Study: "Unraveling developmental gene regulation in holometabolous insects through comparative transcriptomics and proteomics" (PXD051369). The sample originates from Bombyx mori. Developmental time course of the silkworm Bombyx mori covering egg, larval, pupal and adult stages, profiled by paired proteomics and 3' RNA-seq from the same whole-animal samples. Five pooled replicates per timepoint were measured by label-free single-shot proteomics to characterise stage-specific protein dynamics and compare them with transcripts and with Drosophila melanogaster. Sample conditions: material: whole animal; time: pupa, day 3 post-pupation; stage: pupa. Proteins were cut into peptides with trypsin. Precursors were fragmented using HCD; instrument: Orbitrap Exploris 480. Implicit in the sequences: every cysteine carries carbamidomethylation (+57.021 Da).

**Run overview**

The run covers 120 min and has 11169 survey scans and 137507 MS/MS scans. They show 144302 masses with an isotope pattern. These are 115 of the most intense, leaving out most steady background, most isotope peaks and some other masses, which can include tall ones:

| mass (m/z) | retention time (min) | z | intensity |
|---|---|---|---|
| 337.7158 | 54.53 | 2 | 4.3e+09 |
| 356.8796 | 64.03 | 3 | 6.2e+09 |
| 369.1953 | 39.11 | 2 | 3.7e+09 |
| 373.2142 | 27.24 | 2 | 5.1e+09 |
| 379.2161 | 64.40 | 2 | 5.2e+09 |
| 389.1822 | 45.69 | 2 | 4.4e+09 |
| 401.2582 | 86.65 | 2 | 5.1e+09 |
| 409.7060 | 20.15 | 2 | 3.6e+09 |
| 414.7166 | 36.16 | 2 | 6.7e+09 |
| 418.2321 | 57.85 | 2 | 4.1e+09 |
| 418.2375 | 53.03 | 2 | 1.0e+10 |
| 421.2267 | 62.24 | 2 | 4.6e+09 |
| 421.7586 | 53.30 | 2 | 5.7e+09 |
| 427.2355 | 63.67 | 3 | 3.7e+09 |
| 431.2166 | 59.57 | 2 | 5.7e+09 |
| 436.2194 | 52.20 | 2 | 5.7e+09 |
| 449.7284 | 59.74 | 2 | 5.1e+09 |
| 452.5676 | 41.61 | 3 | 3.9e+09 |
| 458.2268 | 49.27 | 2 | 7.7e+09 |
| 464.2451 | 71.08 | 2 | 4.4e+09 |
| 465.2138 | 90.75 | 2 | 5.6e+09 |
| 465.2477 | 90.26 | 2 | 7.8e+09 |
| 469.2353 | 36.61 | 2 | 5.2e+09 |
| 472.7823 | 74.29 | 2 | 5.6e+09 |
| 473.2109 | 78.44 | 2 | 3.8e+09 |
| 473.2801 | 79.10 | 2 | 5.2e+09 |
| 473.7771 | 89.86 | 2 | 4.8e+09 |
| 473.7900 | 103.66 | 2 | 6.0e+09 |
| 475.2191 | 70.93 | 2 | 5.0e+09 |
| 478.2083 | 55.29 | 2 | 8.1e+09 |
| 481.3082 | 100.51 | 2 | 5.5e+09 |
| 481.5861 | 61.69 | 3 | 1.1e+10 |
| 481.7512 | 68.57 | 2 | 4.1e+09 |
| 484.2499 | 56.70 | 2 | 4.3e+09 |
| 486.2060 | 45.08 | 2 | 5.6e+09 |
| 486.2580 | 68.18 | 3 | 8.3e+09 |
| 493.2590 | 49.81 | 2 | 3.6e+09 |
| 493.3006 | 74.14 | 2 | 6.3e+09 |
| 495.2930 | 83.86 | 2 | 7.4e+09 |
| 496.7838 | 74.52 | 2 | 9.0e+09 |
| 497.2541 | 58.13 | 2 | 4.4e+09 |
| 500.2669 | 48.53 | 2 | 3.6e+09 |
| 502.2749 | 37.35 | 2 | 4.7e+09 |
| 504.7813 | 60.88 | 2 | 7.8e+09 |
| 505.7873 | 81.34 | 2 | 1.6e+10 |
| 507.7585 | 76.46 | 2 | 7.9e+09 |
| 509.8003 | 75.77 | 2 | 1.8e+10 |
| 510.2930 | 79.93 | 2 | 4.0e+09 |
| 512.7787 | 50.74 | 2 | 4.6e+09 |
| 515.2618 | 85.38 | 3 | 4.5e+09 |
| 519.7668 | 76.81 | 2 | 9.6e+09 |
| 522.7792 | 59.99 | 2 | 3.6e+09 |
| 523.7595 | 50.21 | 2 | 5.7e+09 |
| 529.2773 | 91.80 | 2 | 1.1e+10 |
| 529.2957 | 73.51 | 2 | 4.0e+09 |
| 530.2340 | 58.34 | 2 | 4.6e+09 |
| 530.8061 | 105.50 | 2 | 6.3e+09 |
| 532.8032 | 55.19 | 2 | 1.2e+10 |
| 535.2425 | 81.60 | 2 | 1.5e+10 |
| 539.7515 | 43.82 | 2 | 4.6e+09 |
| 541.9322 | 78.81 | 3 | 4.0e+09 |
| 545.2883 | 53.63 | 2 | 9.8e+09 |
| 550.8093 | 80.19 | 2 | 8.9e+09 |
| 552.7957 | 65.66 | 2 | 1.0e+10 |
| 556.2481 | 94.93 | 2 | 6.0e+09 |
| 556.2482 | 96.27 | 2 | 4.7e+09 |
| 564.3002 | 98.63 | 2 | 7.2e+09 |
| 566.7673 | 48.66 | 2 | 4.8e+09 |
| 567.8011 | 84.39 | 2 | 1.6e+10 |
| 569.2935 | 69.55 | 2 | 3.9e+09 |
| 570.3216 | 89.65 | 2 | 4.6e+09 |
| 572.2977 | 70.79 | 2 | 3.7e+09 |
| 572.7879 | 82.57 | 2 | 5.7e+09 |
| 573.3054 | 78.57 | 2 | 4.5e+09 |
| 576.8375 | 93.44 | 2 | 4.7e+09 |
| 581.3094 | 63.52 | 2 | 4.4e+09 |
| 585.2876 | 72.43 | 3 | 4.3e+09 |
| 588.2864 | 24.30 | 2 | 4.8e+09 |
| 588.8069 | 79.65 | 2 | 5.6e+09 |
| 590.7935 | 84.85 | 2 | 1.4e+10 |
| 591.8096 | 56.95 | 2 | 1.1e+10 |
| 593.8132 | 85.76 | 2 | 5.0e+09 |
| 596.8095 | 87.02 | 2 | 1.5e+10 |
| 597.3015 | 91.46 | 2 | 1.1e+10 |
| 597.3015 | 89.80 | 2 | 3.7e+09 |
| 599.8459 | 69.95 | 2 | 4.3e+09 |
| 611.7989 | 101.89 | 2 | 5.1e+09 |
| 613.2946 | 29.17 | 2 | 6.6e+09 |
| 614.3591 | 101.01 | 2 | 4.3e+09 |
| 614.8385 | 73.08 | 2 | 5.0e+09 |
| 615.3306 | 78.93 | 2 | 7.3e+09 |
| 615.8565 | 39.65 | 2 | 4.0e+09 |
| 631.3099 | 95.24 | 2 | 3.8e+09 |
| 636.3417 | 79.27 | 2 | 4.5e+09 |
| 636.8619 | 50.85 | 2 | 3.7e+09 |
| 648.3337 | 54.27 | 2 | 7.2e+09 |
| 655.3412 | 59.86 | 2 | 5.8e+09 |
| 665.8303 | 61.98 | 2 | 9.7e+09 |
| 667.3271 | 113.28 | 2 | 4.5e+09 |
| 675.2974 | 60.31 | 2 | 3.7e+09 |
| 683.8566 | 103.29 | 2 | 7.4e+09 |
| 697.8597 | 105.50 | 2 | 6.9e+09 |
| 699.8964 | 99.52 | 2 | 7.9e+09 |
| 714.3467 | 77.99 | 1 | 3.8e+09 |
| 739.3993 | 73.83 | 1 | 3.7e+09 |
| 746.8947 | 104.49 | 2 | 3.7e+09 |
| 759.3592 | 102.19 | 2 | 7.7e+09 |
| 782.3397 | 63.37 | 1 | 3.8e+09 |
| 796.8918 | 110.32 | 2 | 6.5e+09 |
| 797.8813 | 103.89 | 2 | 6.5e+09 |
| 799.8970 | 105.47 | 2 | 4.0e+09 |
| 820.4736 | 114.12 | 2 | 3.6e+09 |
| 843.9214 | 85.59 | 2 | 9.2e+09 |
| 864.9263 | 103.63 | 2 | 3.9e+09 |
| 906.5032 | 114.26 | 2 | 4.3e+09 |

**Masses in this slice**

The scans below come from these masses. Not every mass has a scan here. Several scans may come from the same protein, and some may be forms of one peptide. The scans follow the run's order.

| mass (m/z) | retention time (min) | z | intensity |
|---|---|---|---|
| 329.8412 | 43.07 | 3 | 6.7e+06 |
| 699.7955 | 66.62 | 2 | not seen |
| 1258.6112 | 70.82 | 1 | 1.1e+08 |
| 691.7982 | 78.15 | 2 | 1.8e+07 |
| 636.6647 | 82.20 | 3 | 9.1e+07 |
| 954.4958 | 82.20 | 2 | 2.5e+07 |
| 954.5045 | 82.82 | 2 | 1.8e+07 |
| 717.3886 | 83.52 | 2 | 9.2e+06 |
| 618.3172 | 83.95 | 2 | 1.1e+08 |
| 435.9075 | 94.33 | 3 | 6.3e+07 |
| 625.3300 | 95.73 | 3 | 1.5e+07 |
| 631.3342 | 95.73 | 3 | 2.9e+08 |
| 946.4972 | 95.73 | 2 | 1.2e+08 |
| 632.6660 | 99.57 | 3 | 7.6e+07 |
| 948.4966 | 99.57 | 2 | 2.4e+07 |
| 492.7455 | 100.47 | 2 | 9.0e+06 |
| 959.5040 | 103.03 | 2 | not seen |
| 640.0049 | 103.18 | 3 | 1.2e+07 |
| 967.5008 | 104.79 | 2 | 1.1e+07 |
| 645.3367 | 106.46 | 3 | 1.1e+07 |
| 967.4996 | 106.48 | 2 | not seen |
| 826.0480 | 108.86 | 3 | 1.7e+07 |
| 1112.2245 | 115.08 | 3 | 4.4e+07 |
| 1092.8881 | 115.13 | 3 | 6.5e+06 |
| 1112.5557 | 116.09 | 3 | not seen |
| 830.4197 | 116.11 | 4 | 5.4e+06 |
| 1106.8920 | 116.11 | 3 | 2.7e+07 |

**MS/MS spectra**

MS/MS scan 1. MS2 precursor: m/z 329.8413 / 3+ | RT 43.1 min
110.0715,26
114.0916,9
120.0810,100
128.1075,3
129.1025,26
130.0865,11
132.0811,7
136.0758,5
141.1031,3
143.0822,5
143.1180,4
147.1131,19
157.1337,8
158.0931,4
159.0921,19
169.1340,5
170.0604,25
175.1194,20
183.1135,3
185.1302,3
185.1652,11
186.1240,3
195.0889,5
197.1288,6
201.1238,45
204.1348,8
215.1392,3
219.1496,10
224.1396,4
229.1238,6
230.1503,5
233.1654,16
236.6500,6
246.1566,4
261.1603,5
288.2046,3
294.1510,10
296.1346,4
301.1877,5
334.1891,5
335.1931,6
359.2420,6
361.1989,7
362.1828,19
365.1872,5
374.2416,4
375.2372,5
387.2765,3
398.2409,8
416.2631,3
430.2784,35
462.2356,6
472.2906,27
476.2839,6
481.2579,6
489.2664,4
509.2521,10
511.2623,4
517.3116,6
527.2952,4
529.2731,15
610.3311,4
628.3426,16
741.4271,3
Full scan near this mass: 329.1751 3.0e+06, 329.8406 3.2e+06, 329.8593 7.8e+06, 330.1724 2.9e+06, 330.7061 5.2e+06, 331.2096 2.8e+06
What each peak is: 147.1131 (y1) | 294.1510 (y2) | 365.1872 (y3) | 462.2356 (y4) | 129.1025 (y1-H2O) | 130.0865 (y1-NH3) | 230.1503 (y2-CH4SO) | 301.1877 (y3-CH4SO) | 398.2409 (y4-CH4SO) | 224.1396 (b2-H2O) | 361.1989 (b3-H2O) | 362.1828 (b3-NH3) | 509.2521 (b4-NH3) | 110.0715 (immonium H) | 120.0810 (immonium F)
First choice: QLHFPAM[+15.9949]K (confidence 80%) or anything else (confidence 20%)
From: Lactoylglutathione lyase (101743580, A0A8R2ANI6), if the peptide is right
Looks chimeric with: VFLVGHTSK [z=3] - 335.1931 (y3) | 529.2731 (y5) | 628.3426 (y6) | 741.4271 (y7)

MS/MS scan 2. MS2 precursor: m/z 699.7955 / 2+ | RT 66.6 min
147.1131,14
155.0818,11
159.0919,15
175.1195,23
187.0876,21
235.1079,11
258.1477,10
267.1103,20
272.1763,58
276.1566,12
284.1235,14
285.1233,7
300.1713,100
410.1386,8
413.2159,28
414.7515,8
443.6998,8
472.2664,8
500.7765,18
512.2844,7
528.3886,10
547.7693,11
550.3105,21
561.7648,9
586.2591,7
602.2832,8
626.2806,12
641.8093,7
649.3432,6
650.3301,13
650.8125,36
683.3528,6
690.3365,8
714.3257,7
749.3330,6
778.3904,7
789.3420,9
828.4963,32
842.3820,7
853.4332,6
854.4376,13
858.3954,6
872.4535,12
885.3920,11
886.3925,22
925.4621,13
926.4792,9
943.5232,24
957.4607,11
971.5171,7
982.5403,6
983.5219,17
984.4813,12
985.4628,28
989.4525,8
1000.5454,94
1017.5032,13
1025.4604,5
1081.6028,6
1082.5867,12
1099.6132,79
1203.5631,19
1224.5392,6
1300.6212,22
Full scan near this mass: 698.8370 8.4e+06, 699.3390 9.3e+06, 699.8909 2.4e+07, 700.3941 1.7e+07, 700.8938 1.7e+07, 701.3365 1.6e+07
What each peak is: 175.1195 (y1) | 714.3257 (y5) | 842.3820 (y6) | 989.4525 (y7) | 410.1386 (b3) | 650.3301 (y5-CH4SO) | 778.3904 (y6-CH4SO) | 235.1079 (a2)
First choice: DFM[+15.9949]FQQTM[+15.9949]YR (confidence 90%)
From: Lactoylglutathione lyase (101743580, A0A8R2ANI6)

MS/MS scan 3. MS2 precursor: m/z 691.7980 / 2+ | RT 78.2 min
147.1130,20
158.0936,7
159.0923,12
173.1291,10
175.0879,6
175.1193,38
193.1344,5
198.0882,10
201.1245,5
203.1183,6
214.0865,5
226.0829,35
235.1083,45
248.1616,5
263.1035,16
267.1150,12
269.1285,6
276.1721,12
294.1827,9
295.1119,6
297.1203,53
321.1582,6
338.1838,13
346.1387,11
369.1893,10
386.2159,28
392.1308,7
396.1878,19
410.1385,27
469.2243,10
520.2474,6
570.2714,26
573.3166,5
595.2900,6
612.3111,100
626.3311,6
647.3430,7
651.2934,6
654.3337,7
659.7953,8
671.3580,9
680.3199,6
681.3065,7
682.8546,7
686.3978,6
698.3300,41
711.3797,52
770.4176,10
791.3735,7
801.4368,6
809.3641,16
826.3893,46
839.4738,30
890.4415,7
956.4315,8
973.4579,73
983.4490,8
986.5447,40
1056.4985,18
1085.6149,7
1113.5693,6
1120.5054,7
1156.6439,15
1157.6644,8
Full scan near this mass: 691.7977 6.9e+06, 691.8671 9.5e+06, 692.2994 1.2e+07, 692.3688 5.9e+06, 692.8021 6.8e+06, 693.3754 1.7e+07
Compared with scan 2, this peptide measures about 15.99 Da lighter. Recurring here: that scan's b3 and y1. Shifted by that mass: scan 2's y5 to 698.3300, y6 to 826.3893, y7 to 973.4579.
What each peak is: 175.1193 (y1) | 338.1838 (y2) | 469.2243 (y3) | 570.2714 (y4) | 698.3300 (y5) | 826.3893 (y6) | 973.4579 (y7) | 263.1035 (b2) | 410.1385 (b3) | 158.0936 (y1-NH3) | 321.1582 (y2-NH3) | 680.3199 (y5-H2O) | 681.3065 (y5-NH3) | 809.3641 (y6-NH3) | 956.4315 (y7-NH3) | 1056.4985 (y8-CH4SO) | 346.1387 (b3-CH4SO) | 392.1308 (b3-H2O) | 235.1083 (a2) | 659.7953 (p-CH4SO++)
First choice: DFM[+15.9949]FQQTMYR (confidence 99%)
From: Lactoylglutathione lyase (101743580, A0A8R2ANI6)

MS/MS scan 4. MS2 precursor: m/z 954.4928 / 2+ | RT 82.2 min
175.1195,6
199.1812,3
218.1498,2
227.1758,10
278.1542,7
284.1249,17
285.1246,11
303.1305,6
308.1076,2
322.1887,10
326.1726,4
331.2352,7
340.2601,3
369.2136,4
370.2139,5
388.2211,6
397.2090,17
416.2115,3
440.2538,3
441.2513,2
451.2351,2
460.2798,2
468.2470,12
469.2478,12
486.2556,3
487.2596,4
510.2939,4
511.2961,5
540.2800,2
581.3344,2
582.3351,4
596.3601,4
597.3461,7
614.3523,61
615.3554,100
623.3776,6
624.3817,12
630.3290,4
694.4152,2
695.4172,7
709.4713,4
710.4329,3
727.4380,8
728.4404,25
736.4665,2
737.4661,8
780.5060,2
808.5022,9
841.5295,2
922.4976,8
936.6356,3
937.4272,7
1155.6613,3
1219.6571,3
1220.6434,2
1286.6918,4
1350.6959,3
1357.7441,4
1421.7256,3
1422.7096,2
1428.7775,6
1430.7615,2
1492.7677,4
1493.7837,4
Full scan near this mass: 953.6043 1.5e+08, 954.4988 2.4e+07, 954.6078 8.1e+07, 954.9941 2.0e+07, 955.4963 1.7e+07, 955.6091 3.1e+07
What each peak is: 278.1542 (y2) | 1219.6571 (y10) | 1350.6959 (y11) | 1421.7256 (y12) | 1492.7677 (y13) | 303.1305 (b4) | 416.2115 (b5) | 615.3554 (y5-H2O) | 1155.6613 (y10-CH4SO) | 1286.6918 (y11-CH4SO) | 1357.7441 (y12-CH4SO) | 1428.7775 (y13-CH4SO) | 469.2478 (b6-H2O) | 540.2800 (b7-H2O) | 388.2211 (a5) | 922.4976 (p-CH4SO++) | 487.2596 (int(ELIM)) | 1493.7837 (y13 iso1)
First choice: SGTGIAAMSVM[+15.9949]RPELIMK (confidence 85%) or anything else (confidence 15%)
From: V-type proton ATPase proteolipid subunit (VATPc, Q1HQ99)

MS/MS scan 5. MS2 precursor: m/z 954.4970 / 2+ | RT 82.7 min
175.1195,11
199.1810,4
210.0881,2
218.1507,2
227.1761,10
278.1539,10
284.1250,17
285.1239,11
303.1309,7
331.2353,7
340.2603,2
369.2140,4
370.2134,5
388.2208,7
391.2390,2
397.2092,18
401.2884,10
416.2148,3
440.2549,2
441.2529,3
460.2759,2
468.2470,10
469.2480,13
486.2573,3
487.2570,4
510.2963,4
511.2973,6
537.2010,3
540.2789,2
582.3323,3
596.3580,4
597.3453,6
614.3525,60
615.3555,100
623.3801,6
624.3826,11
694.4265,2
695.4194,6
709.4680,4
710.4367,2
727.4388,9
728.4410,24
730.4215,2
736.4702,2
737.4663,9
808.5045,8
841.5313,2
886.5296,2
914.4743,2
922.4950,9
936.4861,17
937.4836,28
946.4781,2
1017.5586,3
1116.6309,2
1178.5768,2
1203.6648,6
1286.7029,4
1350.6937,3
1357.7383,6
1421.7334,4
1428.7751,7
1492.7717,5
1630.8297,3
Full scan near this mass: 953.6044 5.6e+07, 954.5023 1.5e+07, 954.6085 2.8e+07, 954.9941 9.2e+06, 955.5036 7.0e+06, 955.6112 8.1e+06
The same precursor as scan 4. A modification may sit on another residue here, which would move the fragments between the two sites. Shared peaks include scan 4's b4, b5, y2, y11, y12 and y13.
What each peak is: 278.1539 (y2) | 391.2390 (y3) | 730.4215 (y6) | 886.5296 (y7) | 1017.5586 (y8) | 1116.6309 (y9) | 1203.6648 (y10) | 1350.6937 (y11) | 1421.7334 (y12) | 1492.7717 (y13) | 303.1309 (b4) | 416.2148 (b5) | 487.2570 (b6) | 1178.5768 (b12) | 1630.8297 (b16) | 615.3555 (y5-H2O) | 1286.7029 (y11-CH4SO) | 1357.7383 (y12-CH4SO) | 1428.7751 (y13-CH4SO) | 285.1239 (b4-H2O) | 469.2480 (b6-H2O) | 540.2789 (b7-H2O) | 388.2208 (a5) | 922.4950 (p-CH4SO++)
First choice: SGTGIAAM[+15.9949]SVMRPELIMK (confidence 99%)
From: V-type proton ATPase proteolipid subunit (VATPc, Q1HQ99)

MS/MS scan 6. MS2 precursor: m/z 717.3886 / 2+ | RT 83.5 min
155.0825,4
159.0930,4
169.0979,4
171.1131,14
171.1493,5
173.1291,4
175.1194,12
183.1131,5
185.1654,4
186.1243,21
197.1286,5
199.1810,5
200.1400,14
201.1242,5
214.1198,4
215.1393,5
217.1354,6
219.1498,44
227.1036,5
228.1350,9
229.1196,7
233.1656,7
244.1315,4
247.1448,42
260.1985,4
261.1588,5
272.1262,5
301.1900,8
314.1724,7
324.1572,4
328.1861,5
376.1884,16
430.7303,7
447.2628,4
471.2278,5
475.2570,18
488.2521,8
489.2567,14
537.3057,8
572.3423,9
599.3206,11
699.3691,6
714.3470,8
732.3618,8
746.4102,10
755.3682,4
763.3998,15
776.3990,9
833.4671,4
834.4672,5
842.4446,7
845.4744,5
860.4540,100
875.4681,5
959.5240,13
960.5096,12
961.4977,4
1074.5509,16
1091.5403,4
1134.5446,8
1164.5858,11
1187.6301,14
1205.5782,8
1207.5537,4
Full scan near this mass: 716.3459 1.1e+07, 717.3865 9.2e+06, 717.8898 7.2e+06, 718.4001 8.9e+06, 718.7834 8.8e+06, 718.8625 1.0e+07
What each peak is: 260.1985 (y2) | 572.3423 (y6) | 746.4102 (y8) | 845.4744 (y9) | 960.5096 (y10) | 1164.5858 (y12) | 171.1131 (b2)
First choice: AVVGFDVSSPGSALK (confidence 90%)
From: Midasin (A0A8R2C839)

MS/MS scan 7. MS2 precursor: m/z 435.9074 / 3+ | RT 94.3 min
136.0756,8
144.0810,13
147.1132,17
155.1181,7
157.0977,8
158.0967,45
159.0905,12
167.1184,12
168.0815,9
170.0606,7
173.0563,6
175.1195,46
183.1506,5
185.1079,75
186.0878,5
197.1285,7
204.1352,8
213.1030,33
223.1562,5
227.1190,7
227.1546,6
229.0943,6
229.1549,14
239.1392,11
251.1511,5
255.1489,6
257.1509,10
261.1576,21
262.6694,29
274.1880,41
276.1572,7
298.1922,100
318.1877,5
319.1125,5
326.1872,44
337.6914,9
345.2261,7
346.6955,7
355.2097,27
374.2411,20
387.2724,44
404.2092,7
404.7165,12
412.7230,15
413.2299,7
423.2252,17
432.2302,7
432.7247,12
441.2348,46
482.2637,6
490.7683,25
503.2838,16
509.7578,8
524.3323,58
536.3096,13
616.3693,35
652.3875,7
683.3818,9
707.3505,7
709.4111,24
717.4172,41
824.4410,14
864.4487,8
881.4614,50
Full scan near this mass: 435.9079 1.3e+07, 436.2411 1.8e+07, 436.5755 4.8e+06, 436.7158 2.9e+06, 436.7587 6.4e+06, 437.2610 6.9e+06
What each peak is: no ion series assigned
First choice: no reliable match

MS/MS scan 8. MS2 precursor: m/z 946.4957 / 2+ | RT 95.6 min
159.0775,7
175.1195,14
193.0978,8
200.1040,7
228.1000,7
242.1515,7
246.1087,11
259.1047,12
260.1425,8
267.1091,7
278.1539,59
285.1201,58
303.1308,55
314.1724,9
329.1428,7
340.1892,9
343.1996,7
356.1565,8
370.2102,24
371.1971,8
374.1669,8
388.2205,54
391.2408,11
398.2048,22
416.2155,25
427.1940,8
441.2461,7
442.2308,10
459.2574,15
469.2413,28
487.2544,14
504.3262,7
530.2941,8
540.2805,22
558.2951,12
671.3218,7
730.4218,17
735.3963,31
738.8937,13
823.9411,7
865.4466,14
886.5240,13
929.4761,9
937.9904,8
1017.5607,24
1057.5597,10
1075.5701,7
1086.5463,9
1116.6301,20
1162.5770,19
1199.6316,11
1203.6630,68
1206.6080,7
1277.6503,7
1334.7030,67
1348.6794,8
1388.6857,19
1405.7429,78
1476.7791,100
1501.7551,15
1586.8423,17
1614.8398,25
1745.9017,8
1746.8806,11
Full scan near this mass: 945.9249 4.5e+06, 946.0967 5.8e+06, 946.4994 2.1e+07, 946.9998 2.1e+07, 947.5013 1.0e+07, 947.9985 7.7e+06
Against scan 4, the neutral mass is about 15.99 Da lighter. The peaks in common include that scan's b4, b5 and y2. Shifted by that mass: scan 4's y10 to 1203.6630, y11 to 1334.7030, y12 to 1405.7429, y13 to 1476.7791.
What each peak is: 278.1539 (y2) | 391.2408 (y3) | 504.3262 (y4) | 730.4218 (y6) | 886.5240 (y7) | 1017.5607 (y8) | 1116.6301 (y9) | 1203.6630 (y10) | 1334.7030 (y11) | 1405.7429 (y12) | 1476.7791 (y13) | 738.8937 (y13++) | 823.9411 (y15++) | 246.1087 (b3) | 303.1308 (b4) | 416.2155 (b5) | 487.2544 (b6) | 558.2951 (b7) | 1162.5770 (b12) | 1501.7551 (b15) | 1614.8398 (b16) | 260.1425 (y2-H2O) | 228.1000 (b3-H2O) | 285.1201 (b4-H2O) | 398.2048 (b5-H2O) | 469.2413 (b6-H2O) | 540.2805 (b7-H2O) | 671.3218 (b8-H2O) | 388.2205 (a5) | 459.2574 (a6) | 530.2941 (a7) | 1586.8423 (a16) | 937.9904 (p-NH3++) | 159.0775 (int(GT)) | 242.1515 (int(GIA)) | 340.1892 (int(PEL)) | 343.1996 (int(TGIA))
First choice: SGTGIAAMSVMRPELIMK (confidence 99%)
From: V-type proton ATPase proteolipid subunit (VATPc, Q1HQ99)

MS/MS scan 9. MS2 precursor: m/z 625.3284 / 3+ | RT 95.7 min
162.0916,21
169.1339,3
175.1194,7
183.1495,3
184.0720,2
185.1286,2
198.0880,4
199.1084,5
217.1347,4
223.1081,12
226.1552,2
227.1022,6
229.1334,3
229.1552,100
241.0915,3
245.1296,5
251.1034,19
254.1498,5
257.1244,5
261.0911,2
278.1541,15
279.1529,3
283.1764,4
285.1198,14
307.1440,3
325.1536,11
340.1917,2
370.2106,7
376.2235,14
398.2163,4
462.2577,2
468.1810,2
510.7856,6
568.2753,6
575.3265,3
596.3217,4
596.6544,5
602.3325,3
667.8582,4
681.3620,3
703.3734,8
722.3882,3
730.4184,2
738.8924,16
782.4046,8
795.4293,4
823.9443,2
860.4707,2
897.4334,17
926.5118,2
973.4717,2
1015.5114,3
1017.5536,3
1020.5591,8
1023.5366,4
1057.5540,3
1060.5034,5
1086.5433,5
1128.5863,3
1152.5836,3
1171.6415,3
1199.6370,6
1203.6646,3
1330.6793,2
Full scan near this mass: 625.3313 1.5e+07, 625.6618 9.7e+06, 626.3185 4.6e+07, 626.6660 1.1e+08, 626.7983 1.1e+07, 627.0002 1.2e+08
Against scan 8, this peptide measures about 18.01 Da lighter. Shared peaks include that scan's y2, y6, y8, y10, y13++ and y15++. Shifted by that mass: that scan's b4 to 285.1198.
What each peak is: 278.1541 (y2) | 730.4184 (y6) | 1017.5536 (y8) | 1203.6646 (y10) | 602.3325 (y10++) | 667.8582 (y11++) | 703.3734 (y12++) | 738.8924 (y13++) | 795.4293 (y14++) | 823.9443 (y15++) | 596.3217 (y17+++) | 285.1198 (b4) | 257.1244 (a4) | 596.6544 (y17+++ iso1)
First choice: SGT[-18.0106]GIAAMSVMRPELIMK (confidence 55%) or S[-18.0106]GTGIAAMSVMRPELIMK (confidence 30%)
The peaks do not settle the modification site.
From: V-type proton ATPase proteolipid subunit (VATPc, Q1HQ99)

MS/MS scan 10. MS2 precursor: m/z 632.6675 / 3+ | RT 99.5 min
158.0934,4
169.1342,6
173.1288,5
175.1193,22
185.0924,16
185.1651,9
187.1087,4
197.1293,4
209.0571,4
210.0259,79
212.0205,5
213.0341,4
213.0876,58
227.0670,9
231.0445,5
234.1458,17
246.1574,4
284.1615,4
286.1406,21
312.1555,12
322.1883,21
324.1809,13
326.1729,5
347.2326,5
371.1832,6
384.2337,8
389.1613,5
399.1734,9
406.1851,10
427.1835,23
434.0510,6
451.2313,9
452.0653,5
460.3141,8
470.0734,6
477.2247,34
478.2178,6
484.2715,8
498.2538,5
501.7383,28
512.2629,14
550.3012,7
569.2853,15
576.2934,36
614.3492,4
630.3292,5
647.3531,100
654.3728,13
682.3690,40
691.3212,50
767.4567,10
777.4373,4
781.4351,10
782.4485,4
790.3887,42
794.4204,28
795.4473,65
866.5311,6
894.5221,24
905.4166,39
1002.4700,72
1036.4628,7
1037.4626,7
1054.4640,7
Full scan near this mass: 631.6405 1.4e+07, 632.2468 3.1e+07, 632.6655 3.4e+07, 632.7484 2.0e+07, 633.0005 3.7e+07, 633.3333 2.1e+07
What each peak is: 175.1193 (y1) | 246.1574 (y2) | 406.1851 (y3) | 477.2247 (y4) | 576.2934 (y5) | 691.3212 (y6) | 790.3887 (y7) | 905.4166 (y8) | 1002.4700 (y9) | 501.7383 (y9++) | 512.2629 (b5) | 569.2853 (b6) | 682.3690 (b7) | 795.4473 (b8) | 894.5221 (b9) | 158.0934 (y1-NH3) | 389.1613 (y3-NH3) | 777.4373 (b8-H2O) | 484.2715 (a5) | 654.3728 (a7) | 767.4567 (a8) | 866.5311 (a9) | 169.1342 (int(VP-CO)) | 185.0924 (int(PD-CO)) | 197.1293 (int(VP)) | 213.0876 (int(PD)) | 286.1406 (int(DVA)) | 312.1555 (int(VPD)) | 427.1835 (int(PDVD))
First choice: GFGHIGILVPDVDVACAR (confidence 99%)
From: Lactoylglutathione lyase (101743580, A0A8R2ANI6)

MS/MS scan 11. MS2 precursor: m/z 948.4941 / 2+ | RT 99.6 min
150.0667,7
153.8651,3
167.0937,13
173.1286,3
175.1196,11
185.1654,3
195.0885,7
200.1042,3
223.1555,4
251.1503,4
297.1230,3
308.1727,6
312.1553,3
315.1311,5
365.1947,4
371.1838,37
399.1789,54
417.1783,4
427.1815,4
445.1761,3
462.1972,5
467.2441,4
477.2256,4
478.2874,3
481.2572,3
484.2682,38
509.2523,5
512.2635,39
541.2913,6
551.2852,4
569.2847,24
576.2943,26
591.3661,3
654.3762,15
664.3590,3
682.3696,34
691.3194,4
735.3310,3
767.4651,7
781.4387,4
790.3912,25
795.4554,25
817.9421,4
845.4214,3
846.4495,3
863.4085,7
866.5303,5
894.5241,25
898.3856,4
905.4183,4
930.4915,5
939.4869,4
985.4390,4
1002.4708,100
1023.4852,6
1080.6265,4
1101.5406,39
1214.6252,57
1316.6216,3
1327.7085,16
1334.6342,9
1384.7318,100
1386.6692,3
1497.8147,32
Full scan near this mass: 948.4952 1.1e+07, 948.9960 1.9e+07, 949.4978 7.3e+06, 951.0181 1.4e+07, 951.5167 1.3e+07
The same neutral mass as scan 10, in a different charge state and at about the same time. Recurring here: that scan's b9, y1, y4, y5, y6, y7, y8 and y9.
What each peak is: 175.1196 (y1) | 477.2256 (y4) | 576.2943 (y5) | 691.3194 (y6) | 790.3912 (y7) | 905.4183 (y8) | 1002.4708 (y9) | 1101.5406 (y10) | 1214.6252 (y11) | 1327.7085 (y12) | 664.3590 (y12++) | 1384.7318 (y13) | 1497.8147 (y14) | 817.9421 (y15++) | 846.4495 (y16++) | 399.1789 (b4) | 512.2635 (b5) | 569.2847 (b6) | 682.3696 (b7) | 795.4554 (b8) | 894.5241 (b9) | 985.4390 (y9-NH3) | 371.1838 (a4) | 484.2682 (a5) | 541.2913 (a6) | 654.3762 (a7) | 866.5303 (a9) | 939.4869 (p-H2O++) | 167.0937 (int(GH-CO)) | 195.0885 (int(GH)) | 223.1555 (int(HI-CO)) | 251.1503 (int(HI)) | 308.1727 (int(GHI)) | 312.1553 (int(VPD)) | 365.1947 (int(GHIG)) | 427.1815 (int(PDVD))
First choice: GFGHIGILVPDVDVACAR (confidence 99%)
From: Lactoylglutathione lyase (101743580, A0A8R2ANI6)
Looks chimeric with: QADFVPVDPEDMYVAAK [z=2] - 200.1042 (b2) | 315.1311 (b3) | 462.1972 (b4) | 1023.4852 (y9) | 1334.6342 (y12)

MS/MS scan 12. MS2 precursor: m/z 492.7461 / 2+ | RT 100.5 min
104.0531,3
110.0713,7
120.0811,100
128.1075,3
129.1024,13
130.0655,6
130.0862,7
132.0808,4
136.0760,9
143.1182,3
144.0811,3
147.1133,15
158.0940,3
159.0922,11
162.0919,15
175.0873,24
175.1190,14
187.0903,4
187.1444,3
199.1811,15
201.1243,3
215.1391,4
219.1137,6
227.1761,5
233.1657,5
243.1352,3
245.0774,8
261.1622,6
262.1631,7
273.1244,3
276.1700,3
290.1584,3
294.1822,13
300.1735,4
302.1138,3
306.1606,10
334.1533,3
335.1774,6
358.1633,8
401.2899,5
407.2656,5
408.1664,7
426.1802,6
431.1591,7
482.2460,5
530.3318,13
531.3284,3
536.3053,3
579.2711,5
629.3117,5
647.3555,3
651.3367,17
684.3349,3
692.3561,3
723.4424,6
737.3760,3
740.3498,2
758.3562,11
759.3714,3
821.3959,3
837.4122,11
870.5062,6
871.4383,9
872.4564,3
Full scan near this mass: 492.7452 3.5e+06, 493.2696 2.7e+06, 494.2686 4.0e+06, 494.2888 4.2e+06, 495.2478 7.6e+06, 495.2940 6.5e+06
What each peak is: 147.1133 (y1) | 294.1822 (y2) | 407.2656 (y3) | 536.3053 (y4) | 651.3367 (y5) | 837.4122 (y6) | 334.1533 (b2) | 129.1024 (y1-H2O) | 130.0862 (y1-NH3) | 276.1700 (y2-H2O) | 306.1606 (a2) | 358.1633 (int(DEL)) | 431.1591 (int(WDE)) | 120.0811 (immonium F) | 159.0922 (immonium W)
First choice: FWDELFK (confidence 99%)
From: Midasin (A0A8R2C839)

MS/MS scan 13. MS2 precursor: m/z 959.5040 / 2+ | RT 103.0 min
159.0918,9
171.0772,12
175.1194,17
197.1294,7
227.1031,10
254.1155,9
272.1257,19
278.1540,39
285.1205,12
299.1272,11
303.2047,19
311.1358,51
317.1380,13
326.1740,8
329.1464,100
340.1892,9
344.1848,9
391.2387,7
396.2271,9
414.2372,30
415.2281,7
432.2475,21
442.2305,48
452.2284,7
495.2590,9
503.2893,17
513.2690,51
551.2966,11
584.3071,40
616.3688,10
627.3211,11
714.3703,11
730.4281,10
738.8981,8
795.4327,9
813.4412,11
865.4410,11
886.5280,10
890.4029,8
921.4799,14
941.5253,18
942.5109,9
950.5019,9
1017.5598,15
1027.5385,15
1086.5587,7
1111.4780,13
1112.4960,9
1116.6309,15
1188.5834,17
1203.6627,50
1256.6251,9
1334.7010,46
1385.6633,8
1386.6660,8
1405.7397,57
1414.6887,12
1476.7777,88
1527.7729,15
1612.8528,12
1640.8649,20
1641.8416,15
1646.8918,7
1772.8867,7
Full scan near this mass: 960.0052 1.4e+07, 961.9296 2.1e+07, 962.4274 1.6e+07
Relative to scan 8, the neutral mass is about 26.02 Da heavier. Recurring here: scan 8's y7, y8, y9, y10, y11, y12, y13 and y13++. Moved by the same mass: scan 8's b3 to 272.1257, b4 to 329.1464, b5 to 442.2305, b6 to 513.2690, b7 to 584.3071.
What each peak is: 278.1540 (y2) | 391.2387 (y3) | 730.4281 (y6) | 886.5280 (y7) | 1017.5598 (y8) | 1116.6309 (y9) | 1203.6627 (y10) | 1334.7010 (y11) | 1405.7397 (y12) | 1476.7777 (y13) | 738.8981 (y13++) | 795.4327 (y14++) | 1646.8918 (y15) | 171.0772 (b2) | 272.1257 (b3) | 329.1464 (b4) | 442.2305 (b5) | 513.2690 (b6) | 584.3071 (b7) | 1188.5834 (b12) | 1414.6887 (b14) | 1527.7729 (b15) | 1640.8649 (b16) | 254.1155 (b3-H2O) | 311.1358 (b4-H2O) | 495.2590 (b6-H2O) | 414.2372 (a5) | 1612.8528 (a16) | 950.5019 (p-H2O++) | 227.1031 (int(PE)) | 340.1892 (int(PEL))
First choice: [+26.0157]-SGTGIAAMSVMRPELIMK (confidence 90%)
From: V-type proton ATPase proteolipid subunit (VATPc, Q1HQ99)

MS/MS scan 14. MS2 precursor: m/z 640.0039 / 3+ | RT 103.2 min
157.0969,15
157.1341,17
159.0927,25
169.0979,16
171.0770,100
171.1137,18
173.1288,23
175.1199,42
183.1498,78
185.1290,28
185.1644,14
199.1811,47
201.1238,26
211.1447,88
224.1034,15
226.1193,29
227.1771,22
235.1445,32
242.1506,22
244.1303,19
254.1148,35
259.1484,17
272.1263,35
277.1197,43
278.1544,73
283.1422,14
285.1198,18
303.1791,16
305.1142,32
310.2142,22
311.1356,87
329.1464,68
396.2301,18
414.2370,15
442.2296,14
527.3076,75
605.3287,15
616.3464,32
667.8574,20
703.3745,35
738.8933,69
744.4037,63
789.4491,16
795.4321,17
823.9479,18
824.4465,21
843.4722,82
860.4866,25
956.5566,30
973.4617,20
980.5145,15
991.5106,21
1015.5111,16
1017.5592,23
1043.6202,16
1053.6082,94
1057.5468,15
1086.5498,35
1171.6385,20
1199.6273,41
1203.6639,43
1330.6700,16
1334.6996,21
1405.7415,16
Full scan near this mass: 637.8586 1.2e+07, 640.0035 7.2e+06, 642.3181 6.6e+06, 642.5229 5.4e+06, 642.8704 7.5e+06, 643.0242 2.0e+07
The same neutral mass as scan 13, at another charge and at about the same time. The peaks in common include scan 13's b5, y2, y8, y10, y11, y12, y13++ and y14++.
What each peak is: 278.1544 (y2) | 1017.5592 (y8) | 1203.6639 (y10) | 1334.6996 (y11) | 667.8574 (y11++) | 1405.7415 (y12) | 703.3745 (y12++) | 738.8933 (y13++) | 795.4321 (y14++) | 823.9479 (y15++) | 171.0770 (b2) | 272.1263 (b3) | 329.1464 (b4) | 442.2296 (b5) | 616.3464 (y5-NH3) | 254.1148 (b3-H2O) | 311.1356 (b4-H2O) | 244.1303 (a3) | 414.2370 (a5) | 242.1506 (int(GIA)) | 824.4465 (y15++ iso1)
First choice: [+26.0157]-SGTGIAAMSVMRPELIMK (confidence 90%)
From: V-type proton ATPase proteolipid subunit (VATPc, Q1HQ99)

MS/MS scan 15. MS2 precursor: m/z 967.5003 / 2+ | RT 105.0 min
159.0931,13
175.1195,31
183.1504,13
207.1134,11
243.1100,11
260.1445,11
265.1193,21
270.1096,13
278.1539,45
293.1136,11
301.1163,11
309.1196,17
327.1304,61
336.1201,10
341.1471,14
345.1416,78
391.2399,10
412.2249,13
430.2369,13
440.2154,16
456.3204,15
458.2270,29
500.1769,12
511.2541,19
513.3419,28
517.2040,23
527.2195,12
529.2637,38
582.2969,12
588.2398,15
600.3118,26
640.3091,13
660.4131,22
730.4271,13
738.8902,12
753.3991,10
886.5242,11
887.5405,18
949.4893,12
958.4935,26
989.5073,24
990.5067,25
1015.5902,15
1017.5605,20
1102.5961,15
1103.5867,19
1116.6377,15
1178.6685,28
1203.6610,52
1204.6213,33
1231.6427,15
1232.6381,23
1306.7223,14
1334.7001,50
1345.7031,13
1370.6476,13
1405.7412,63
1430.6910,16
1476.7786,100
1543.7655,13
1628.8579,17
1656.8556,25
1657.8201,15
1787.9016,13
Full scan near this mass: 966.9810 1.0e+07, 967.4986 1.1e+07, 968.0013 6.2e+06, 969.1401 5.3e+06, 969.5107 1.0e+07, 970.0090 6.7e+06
Compared with scan 8, this peptide measures about 42.01 Da heavier. The peaks in common include that scan's y7, y8, y9, y10, y11, y12, y13 and y13++. Shifted by that mass: scan 8's b4 to 345.1416, b5 to 458.2270, b6 to 529.2637, b15 to 1543.7655, b16 to 1656.8556.
What each peak is: 278.1539 (y2) | 391.2399 (y3) | 730.4271 (y6) | 886.5242 (y7) | 1017.5605 (y8) | 1116.6377 (y9) | 1203.6610 (y10) | 1334.7001 (y11) | 1405.7412 (y12) | 1476.7786 (y13) | 738.8902 (y13++) | 345.1416 (b4) | 458.2270 (b5) | 529.2637 (b6) | 1430.6910 (b14) | 1543.7655 (b15) | 1656.8556 (b16) | 1787.9016 (b17) | 260.1445 (y2-H2O) | 1628.8579 (y15-H2O) | 270.1096 (b3-H2O) | 327.1304 (b4-H2O) | 440.2154 (b5-H2O) | 511.2541 (b6-H2O) | 582.2969 (b7-H2O) | 958.4935 (p-H2O++)
First choice: [+42.0106]-SGTGIAAMSVMRPELIMK (confidence 80%) or anything else (confidence 20%)
From: V-type proton ATPase proteolipid subunit (VATPc, Q1HQ99), if the peptide is right

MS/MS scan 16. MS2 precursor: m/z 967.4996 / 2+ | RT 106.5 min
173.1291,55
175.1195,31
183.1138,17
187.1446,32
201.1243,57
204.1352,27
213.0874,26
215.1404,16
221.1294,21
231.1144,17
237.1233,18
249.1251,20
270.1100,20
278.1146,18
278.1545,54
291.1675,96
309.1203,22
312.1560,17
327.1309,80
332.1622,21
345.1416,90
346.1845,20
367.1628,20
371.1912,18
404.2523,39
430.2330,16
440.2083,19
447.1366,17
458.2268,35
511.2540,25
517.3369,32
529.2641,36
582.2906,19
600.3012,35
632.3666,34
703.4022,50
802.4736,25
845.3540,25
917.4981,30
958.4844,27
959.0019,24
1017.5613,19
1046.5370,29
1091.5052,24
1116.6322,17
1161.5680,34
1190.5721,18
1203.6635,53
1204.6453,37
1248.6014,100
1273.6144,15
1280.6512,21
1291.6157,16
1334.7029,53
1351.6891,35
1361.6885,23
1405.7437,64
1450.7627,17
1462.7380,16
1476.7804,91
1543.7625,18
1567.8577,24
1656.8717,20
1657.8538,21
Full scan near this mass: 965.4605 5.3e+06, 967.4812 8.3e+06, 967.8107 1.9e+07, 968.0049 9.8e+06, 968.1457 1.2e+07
Against scan 8, this peptide measures about 42.01 Da heavier. Shared peaks include that scan's y2, y8, y9, y10, y11, y12 and y13. Moved by the same mass: scan 8's b4 to 345.1416, b5 to 458.2268, b6 to 529.2641, b7 to 600.3012, b15 to 1543.7625.
What each peak is: 278.1545 (y2) | 1017.5613 (y8) | 1116.6322 (y9) | 1203.6635 (y10) | 1334.7029 (y11) | 1405.7437 (y12) | 1476.7804 (y13) | 345.1416 (b4) | 458.2268 (b5) | 529.2641 (b6) | 600.3012 (b7) | 1543.7625 (b15) | 270.1100 (b3-H2O) | 327.1309 (b4-H2O) | 511.2540 (b6-H2O) | 582.2906 (b7-H2O) | 430.2330 (a5)
First choice: [+42.0106]-SGTGIAAMSVMRPELIMK (confidence 75%) or anything else (confidence 25%)
From: V-type proton ATPase proteolipid subunit (VATPc, Q1HQ99), if the peptide is right

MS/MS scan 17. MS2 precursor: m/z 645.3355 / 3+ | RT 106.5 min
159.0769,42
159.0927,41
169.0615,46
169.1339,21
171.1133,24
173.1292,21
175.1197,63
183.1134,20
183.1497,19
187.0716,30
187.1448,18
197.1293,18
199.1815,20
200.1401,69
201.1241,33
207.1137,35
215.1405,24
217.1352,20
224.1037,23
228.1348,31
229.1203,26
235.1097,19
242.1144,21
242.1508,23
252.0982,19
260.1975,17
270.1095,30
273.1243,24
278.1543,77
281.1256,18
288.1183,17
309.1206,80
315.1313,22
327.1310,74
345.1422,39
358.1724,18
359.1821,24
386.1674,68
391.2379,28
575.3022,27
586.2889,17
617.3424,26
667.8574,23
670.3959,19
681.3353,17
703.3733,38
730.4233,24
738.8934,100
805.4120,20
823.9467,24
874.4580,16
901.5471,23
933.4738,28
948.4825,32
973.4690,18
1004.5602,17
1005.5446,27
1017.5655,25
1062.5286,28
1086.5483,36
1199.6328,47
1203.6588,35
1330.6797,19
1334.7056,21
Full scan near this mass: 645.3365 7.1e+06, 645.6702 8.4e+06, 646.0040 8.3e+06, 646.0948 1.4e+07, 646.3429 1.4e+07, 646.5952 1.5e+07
Against scan 8, the neutral mass is about 42.01 Da heavier. Shared peaks include that scan's y2, y3, y6, y8, y10, y11, y13++ and y15++. Moved by the same mass: that scan's b3 to 288.1183, b4 to 345.1422.
What each peak is: 278.1543 (y2) | 391.2379 (y3) | 730.4233 (y6) | 1017.5655 (y8) | 1203.6588 (y10) | 1334.7056 (y11) | 667.8574 (y11++) | 703.3733 (y12++) | 738.8934 (y13++) | 823.9467 (y15++) | 874.4580 (y16++) | 187.0716 (b2) | 288.1183 (b3) | 345.1422 (b4) | 169.0615 (b2-H2O) | 270.1095 (b3-H2O) | 327.1310 (b4-H2O) | 159.0769 (a2) | 242.1508 (int(GIA))
First choice: [+42.0106]-SGTGIAAMSVMRPELIMK (confidence 90%)
From: V-type proton ATPase proteolipid subunit (VATPc, Q1HQ99)

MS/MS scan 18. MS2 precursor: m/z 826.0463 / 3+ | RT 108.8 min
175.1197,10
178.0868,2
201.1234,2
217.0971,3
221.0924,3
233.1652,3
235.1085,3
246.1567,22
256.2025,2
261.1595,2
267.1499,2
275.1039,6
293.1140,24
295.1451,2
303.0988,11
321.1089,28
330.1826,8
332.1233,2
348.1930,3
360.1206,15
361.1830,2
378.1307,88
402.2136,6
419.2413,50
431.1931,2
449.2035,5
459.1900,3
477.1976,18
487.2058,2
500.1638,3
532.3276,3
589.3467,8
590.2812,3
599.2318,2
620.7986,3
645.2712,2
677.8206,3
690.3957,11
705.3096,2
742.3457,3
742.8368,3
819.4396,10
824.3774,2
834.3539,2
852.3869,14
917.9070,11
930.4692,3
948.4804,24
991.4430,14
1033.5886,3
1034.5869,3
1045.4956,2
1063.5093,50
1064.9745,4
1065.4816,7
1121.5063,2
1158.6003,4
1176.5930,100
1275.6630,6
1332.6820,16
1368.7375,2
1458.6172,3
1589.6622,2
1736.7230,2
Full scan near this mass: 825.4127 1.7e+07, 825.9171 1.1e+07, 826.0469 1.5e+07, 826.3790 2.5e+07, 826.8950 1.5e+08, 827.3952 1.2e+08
What each peak is: 175.1197 (y1) | 246.1567 (y2) | 361.1830 (y3) | 620.7986 (y11++) | 677.8206 (y12++) | 742.3457 (y13++) | 852.3869 (y15++) | 917.9070 (y16++) | 991.4430 (y17++) | 1064.9745 (y18++) | 235.1085 (b2) | 348.1930 (b3) | 459.1900 (y4-NH3) | 217.0971 (b2-H2O) | 330.1826 (b3-H2O) | 1065.4816 (y18++ iso1)
First choice: FSLFFMGYENPAEVPRDDDAR (confidence 99%)
From: Lactoylglutathione lyase (101743580, A0A8R2ANI6)

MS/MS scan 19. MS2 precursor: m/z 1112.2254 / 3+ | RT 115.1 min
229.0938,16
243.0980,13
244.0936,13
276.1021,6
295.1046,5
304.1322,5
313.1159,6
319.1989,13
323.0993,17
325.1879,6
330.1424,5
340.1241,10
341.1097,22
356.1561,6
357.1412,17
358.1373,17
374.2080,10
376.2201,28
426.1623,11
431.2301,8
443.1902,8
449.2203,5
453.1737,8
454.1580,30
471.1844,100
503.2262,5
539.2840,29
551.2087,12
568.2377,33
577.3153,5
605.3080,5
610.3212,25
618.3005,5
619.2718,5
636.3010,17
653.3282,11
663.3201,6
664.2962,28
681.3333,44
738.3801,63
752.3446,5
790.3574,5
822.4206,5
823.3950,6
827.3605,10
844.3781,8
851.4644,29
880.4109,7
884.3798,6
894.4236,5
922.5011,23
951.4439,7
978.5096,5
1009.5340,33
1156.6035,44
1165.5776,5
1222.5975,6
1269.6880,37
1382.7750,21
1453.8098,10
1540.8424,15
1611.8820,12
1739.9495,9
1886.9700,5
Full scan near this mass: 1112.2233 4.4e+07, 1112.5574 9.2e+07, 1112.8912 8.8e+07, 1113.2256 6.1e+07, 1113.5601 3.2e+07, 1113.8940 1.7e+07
What each peak is: 319.1989 (y3) | 376.2201 (y4) | 539.2840 (y5) | 610.3212 (y6) | 738.3801 (y8) | 851.4644 (y9) | 922.5011 (y10) | 1009.5340 (y11) | 1156.6035 (y12) | 1269.6880 (y13) | 1382.7750 (y14) | 1453.8098 (y15) | 1540.8424 (y16) | 1611.8820 (y17) | 1739.9495 (y19) | 1886.9700 (y20) | 243.0980 (b2) | 357.1412 (b3) | 471.1844 (b4) | 568.2377 (b5) | 844.3781 (b7) | 453.1737 (b4-H2O) | 454.1580 (b4-NH3) | 551.2087 (b5-NH3) | 664.2962 (b6-NH3) | 827.3605 (b7-NH3) | 884.3798 (b8-NH3) | 443.1902 (a4) | 229.0938 (int(NN)) | 244.0936 (int(EN)) | 276.1021 (int(M[+15.9949]GA)) | 304.1322 (int(GVM[+15.9949])) | 325.1879 (int(NPI)) | 340.1241 (int(ENN-H2O)) | 358.1373 (int(ENN)) | 374.2080 (int(PIY)) | 431.2301 (int(PIYG)) | 449.2203 (int(GPFF))
First choice: [+42.0106]-AENNPIYGPFFGVM[+15.9949]GAASAIIFSALGAAYGTAK (confidence 99%)
From: V-type proton ATPase proteolipid subunit (VATPc, Q1HQ99)

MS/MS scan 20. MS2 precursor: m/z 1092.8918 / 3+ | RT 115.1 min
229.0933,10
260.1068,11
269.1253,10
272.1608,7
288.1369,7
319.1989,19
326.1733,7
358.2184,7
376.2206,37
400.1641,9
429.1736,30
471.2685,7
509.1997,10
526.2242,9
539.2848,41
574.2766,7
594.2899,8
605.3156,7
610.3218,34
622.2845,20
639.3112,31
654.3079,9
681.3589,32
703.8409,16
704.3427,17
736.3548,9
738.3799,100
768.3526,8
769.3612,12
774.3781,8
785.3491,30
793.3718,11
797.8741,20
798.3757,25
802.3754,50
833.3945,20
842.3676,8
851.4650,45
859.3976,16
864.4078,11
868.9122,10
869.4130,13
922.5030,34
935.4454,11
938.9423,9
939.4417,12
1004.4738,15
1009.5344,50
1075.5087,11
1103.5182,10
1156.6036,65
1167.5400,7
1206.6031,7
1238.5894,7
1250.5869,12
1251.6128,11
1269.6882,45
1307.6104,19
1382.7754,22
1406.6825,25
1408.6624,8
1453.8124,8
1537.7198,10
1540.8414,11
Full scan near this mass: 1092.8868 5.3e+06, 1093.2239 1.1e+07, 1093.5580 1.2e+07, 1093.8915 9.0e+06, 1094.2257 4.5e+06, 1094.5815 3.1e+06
Relative to scan 19, this peptide measures about 58.00 Da lighter. The peaks in common include that scan's y9, y10, y11, y12, y13, y14, y15 and y16.
What each peak is: 319.1989 (y3) | 376.2206 (y4) | 539.2848 (y5) | 610.3218 (y6) | 681.3589 (y7) | 738.3799 (y8) | 851.4650 (y9) | 922.5030 (y10) | 1009.5344 (y11) | 1156.6036 (y12) | 1269.6882 (y13) | 1382.7754 (y14) | 1453.8124 (y15) | 1540.8414 (y16) | 429.1736 (b4) | 526.2242 (b5) | 639.3112 (b6) | 802.3754 (b7) | 859.3976 (b8) | 1103.5182 (b10) | 1250.5869 (b11) | 1307.6104 (b12) | 1406.6825 (b13) | 1537.7198 (b14) | 509.1997 (b5-NH3) | 622.2845 (b6-NH3) | 785.3491 (b7-NH3) | 842.3676 (b8-NH3) | 774.3781 (a7) | 229.0933 (int(NN)) | 260.1068 (int(MGA)) | 272.1608 (int(SAI)) | 288.1369 (int(GVM))
First choice: AENNPIYGPFFGVMGAASAIIFSALGAAYGTAK (confidence 99%)
From: V-type proton ATPase proteolipid subunit (VATPc, Q1HQ99)

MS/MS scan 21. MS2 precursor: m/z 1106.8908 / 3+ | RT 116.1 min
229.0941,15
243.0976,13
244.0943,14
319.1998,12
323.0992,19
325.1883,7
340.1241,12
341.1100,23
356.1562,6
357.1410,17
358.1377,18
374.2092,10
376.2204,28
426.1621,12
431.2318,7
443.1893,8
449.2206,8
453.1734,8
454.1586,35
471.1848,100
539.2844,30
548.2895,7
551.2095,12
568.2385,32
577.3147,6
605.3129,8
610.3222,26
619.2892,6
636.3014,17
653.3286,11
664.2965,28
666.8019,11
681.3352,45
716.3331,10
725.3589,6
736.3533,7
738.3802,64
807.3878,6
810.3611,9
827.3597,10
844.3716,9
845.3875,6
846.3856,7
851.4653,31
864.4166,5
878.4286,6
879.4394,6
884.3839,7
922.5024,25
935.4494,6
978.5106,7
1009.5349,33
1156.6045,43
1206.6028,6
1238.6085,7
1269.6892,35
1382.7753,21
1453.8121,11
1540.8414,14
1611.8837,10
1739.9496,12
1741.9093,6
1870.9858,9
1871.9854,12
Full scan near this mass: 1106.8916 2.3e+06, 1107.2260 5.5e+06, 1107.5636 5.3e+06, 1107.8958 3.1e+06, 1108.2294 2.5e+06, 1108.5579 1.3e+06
Against scan 19, this peptide measures about 16.00 Da lighter. The peaks in common include that scan's y11, y12, y13, y14, y15, y16, y17 and y19. Moved by the same mass: that scan's y20 to 1870.9858.
What each peak is: 319.1998 (y3) | 376.2204 (y4) | 539.2844 (y5) | 610.3222 (y6) | 738.3802 (y8) | 851.4653 (y9) | 922.5024 (y10) | 1009.5349 (y11) | 1156.6045 (y12) | 1269.6892 (y13) | 1382.7753 (y14) | 1453.8121 (y15) | 1540.8414 (y16) | 1611.8837 (y17) | 1739.9496 (y19) | 1870.9858 (y20) | 243.0976 (b2) | 357.1410 (b3) | 471.1848 (b4) | 568.2385 (b5) | 453.1734 (b4-H2O) | 454.1586 (b4-NH3) | 551.2095 (b5-NH3) | 664.2965 (b6-NH3) | 827.3597 (b7-NH3) | 884.3839 (b8-NH3) | 443.1893 (a4) | 229.0941 (int(NN)) | 244.0943 (int(EN)) | 325.1883 (int(NPI)) | 340.1241 (int(ENN-H2O)) | 358.1377 (int(ENN)) | 374.2092 (int(PIY)) | 431.2318 (int(PIYG)) | 449.2206 (int(GPFF)) | 548.2895 (int(PFFGV)) | 1871.9854 (y20 iso1)
First choice: [+42.0106]-AENNPIYGPFFGVMGAASAIIFSALGAAYGTAK (confidence 99%)
From: V-type proton ATPase proteolipid subunit (VATPc, Q1HQ99)

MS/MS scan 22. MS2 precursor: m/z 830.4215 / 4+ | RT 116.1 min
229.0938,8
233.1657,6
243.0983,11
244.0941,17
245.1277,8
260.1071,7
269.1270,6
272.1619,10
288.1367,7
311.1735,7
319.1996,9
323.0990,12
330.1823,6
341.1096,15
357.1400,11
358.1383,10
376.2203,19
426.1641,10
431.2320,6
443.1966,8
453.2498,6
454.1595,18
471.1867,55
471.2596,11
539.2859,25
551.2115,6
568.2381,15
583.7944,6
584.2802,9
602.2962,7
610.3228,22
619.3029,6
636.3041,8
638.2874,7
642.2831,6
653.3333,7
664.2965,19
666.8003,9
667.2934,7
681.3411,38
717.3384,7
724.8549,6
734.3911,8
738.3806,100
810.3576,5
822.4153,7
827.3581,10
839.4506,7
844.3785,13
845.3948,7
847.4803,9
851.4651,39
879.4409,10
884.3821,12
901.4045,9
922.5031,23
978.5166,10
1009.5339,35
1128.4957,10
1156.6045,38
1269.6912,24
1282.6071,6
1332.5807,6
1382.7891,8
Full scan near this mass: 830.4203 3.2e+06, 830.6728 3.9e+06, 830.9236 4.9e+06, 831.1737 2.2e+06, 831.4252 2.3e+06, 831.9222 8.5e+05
Same neutral mass as scan 21, at another charge and at about the same time. Shared peaks include that scan's y6, y8, y9, y10, y11, y12, y13 and y14.
What each peak is: 319.1996 (y3) | 376.2203 (y4) | 539.2859 (y5) | 610.3228 (y6) | 738.3806 (y8) | 851.4651 (y9) | 922.5031 (y10) | 1009.5339 (y11) | 1156.6045 (y12) | 1269.6912 (y13) | 1382.7891 (y14) | 243.0983 (b2) | 357.1400 (b3) | 471.1867 (b4) | 568.2381 (b5) | 844.3785 (b7) | 901.4045 (b8) | 454.1595 (b4-NH3) | 551.2115 (b5-NH3) | 664.2965 (b6-NH3) | 827.3581 (b7-NH3) | 884.3821 (b8-NH3) | 1128.4957 (b10-NH3) | 1332.5807 (b12-NH3) | 229.0938 (int(NN)) | 244.0941 (int(EN)) | 245.1277 (int(PF)) | 260.1071 (int(MGA)) | 272.1619 (int(SAI)) | 288.1367 (int(GVM)) | 358.1383 (int(ENN)) | 431.2320 (int(PIYG))
First choice: [+42.0106]-AENNPIYGPFFGVMGAASAIIFSALGAAYGTAK (confidence 99%)
From: V-type proton ATPase proteolipid subunit (VATPc, Q1HQ99)

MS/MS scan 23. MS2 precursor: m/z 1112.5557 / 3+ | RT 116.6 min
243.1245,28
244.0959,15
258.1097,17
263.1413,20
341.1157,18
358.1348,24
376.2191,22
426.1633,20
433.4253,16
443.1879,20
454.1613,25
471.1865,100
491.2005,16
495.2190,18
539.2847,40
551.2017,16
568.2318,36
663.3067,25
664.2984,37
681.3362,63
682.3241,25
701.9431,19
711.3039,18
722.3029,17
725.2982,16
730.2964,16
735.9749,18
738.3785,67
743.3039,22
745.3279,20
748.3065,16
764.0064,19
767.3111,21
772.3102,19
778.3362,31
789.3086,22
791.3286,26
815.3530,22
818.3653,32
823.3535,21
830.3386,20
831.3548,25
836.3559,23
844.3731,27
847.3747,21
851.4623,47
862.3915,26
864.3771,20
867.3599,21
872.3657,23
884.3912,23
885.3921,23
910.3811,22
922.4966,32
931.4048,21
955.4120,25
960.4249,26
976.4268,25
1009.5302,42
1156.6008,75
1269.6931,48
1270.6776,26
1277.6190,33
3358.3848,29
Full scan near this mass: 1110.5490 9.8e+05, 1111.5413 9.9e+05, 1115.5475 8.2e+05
What each peak is: 376.2191 (y4) | 539.2847 (y5) | 738.3785 (y8) | 851.4623 (y9) | 922.4966 (y10) | 1009.5302 (y11) | 1156.6008 (y12) | 1269.6931 (y13) | 244.0959 (b2) | 358.1348 (b3) | 682.3241 (b6) | 341.1157 (b3-NH3) | 454.1613 (b4-H2O) | 664.2984 (b6-H2O) | 884.3912 (b8-H2O) | 885.3921 (b8-H2O iso1)
First choice: [+43.0058]-AENNPIYGPFFGVM[+15.9949]GAASAIIFSALGAAYGTAK (confidence 35%) or anything else (confidence 65%)
From: V-type proton ATPase proteolipid subunit (VATPc, Q1HQ99), if the peptide is right

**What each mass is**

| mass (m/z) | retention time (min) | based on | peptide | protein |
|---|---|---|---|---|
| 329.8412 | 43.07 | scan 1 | QLHFPAM[+15.9949]K (uncertain) | Lactoylglutathione lyase (A0A8R2ANI6), if the peptide is right |
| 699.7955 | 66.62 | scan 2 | DFM[+15.9949]FQQTM[+15.9949]YR | Lactoylglutathione lyase (A0A8R2ANI6) |
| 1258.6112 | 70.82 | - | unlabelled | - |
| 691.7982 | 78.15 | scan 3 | DFM[+15.9949]FQQTMYR | Lactoylglutathione lyase (A0A8R2ANI6) |
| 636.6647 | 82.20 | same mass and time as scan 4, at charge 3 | SGTGIAAMSVM[+15.9949]RPELIMK | VATPc |
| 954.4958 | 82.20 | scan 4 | SGTGIAAMSVM[+15.9949]RPELIMK | VATPc |
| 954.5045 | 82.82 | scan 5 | SGTGIAAM[+15.9949]SVMRPELIMK | VATPc |
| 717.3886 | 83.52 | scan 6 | AVVGFDVSSPGSALK | Midasin (A0A8R2C839) |
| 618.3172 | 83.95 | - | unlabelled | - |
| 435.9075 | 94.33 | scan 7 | unlabelled | - |
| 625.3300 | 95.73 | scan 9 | SGT[-18.0106]GIAAMSVMRPELIMK (site uncertain) | VATPc |
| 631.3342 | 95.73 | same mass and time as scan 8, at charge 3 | SGTGIAAMSVMRPELIMK | VATPc |
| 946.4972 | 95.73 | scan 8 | SGTGIAAMSVMRPELIMK | VATPc |
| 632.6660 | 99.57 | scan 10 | GFGHIGILVPDVDVACAR | Lactoylglutathione lyase (A0A8R2ANI6) |
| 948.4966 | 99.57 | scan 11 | GFGHIGILVPDVDVACAR | Lactoylglutathione lyase (A0A8R2ANI6) |
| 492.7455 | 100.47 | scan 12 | FWDELFK | Midasin (A0A8R2C839) |
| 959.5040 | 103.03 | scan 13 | [+26.0157]-SGTGIAAMSVMRPELIMK | VATPc |
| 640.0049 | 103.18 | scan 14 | [+26.0157]-SGTGIAAMSVMRPELIMK | VATPc |
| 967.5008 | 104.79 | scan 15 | [+42.0106]-SGTGIAAMSVMRPELIMK (uncertain) | VATPc, if the peptide is right |
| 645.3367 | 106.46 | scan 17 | [+42.0106]-SGTGIAAMSVMRPELIMK | VATPc |
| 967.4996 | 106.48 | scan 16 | [+42.0106]-SGTGIAAMSVMRPELIMK (uncertain) | VATPc, if the peptide is right |
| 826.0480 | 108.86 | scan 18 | FSLFFMGYENPAEVPRDDDAR | Lactoylglutathione lyase (A0A8R2ANI6) |
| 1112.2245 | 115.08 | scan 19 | [+42.0106]-AENNPIYGPFFGVM[+15.9949]GAASAIIFSALGAAYGTAK | VATPc |
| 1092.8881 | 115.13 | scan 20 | AENNPIYGPFFGVMGAASAIIFSALGAAYGTAK | VATPc |
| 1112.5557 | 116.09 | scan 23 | [+43.0058]-AENNPIYGPFFGVM[+15.9949]GAASAIIFSALGAAYGTAK (only a guess) | VATPc, if the peptide is right |
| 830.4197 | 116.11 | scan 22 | [+42.0106]-AENNPIYGPFFGVMGAASAIIFSALGAAYGTAK | VATPc |
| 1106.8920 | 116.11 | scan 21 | [+42.0106]-AENNPIYGPFFGVMGAASAIIFSALGAAYGTAK | VATPc |

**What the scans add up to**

- Scans 2, 3, 10, 11 and 18: 3 peptides of Lactoylglutathione lyase (101743580, A0A8R2ANI6). These scans cover residues 23-32, 62-82 and 117-134 of its 173 residues. Scan 1 may belong here too.
- Scans 4, 5, 8, 9, 13, 14, 17, 19, 20, 21 and 22: 2 peptides of V-type proton ATPase proteolipid subunit (VATPc, Q1HQ99). These scans cover residues 2-52 of its 155 residues. Scans 15, 16 and 23 may belong here too.
- Scans 6 and 12: 2 peptides of Midasin (A0A8R2C839). These scans cover residues 525-539 and 2875-2881 of its 5372 residues.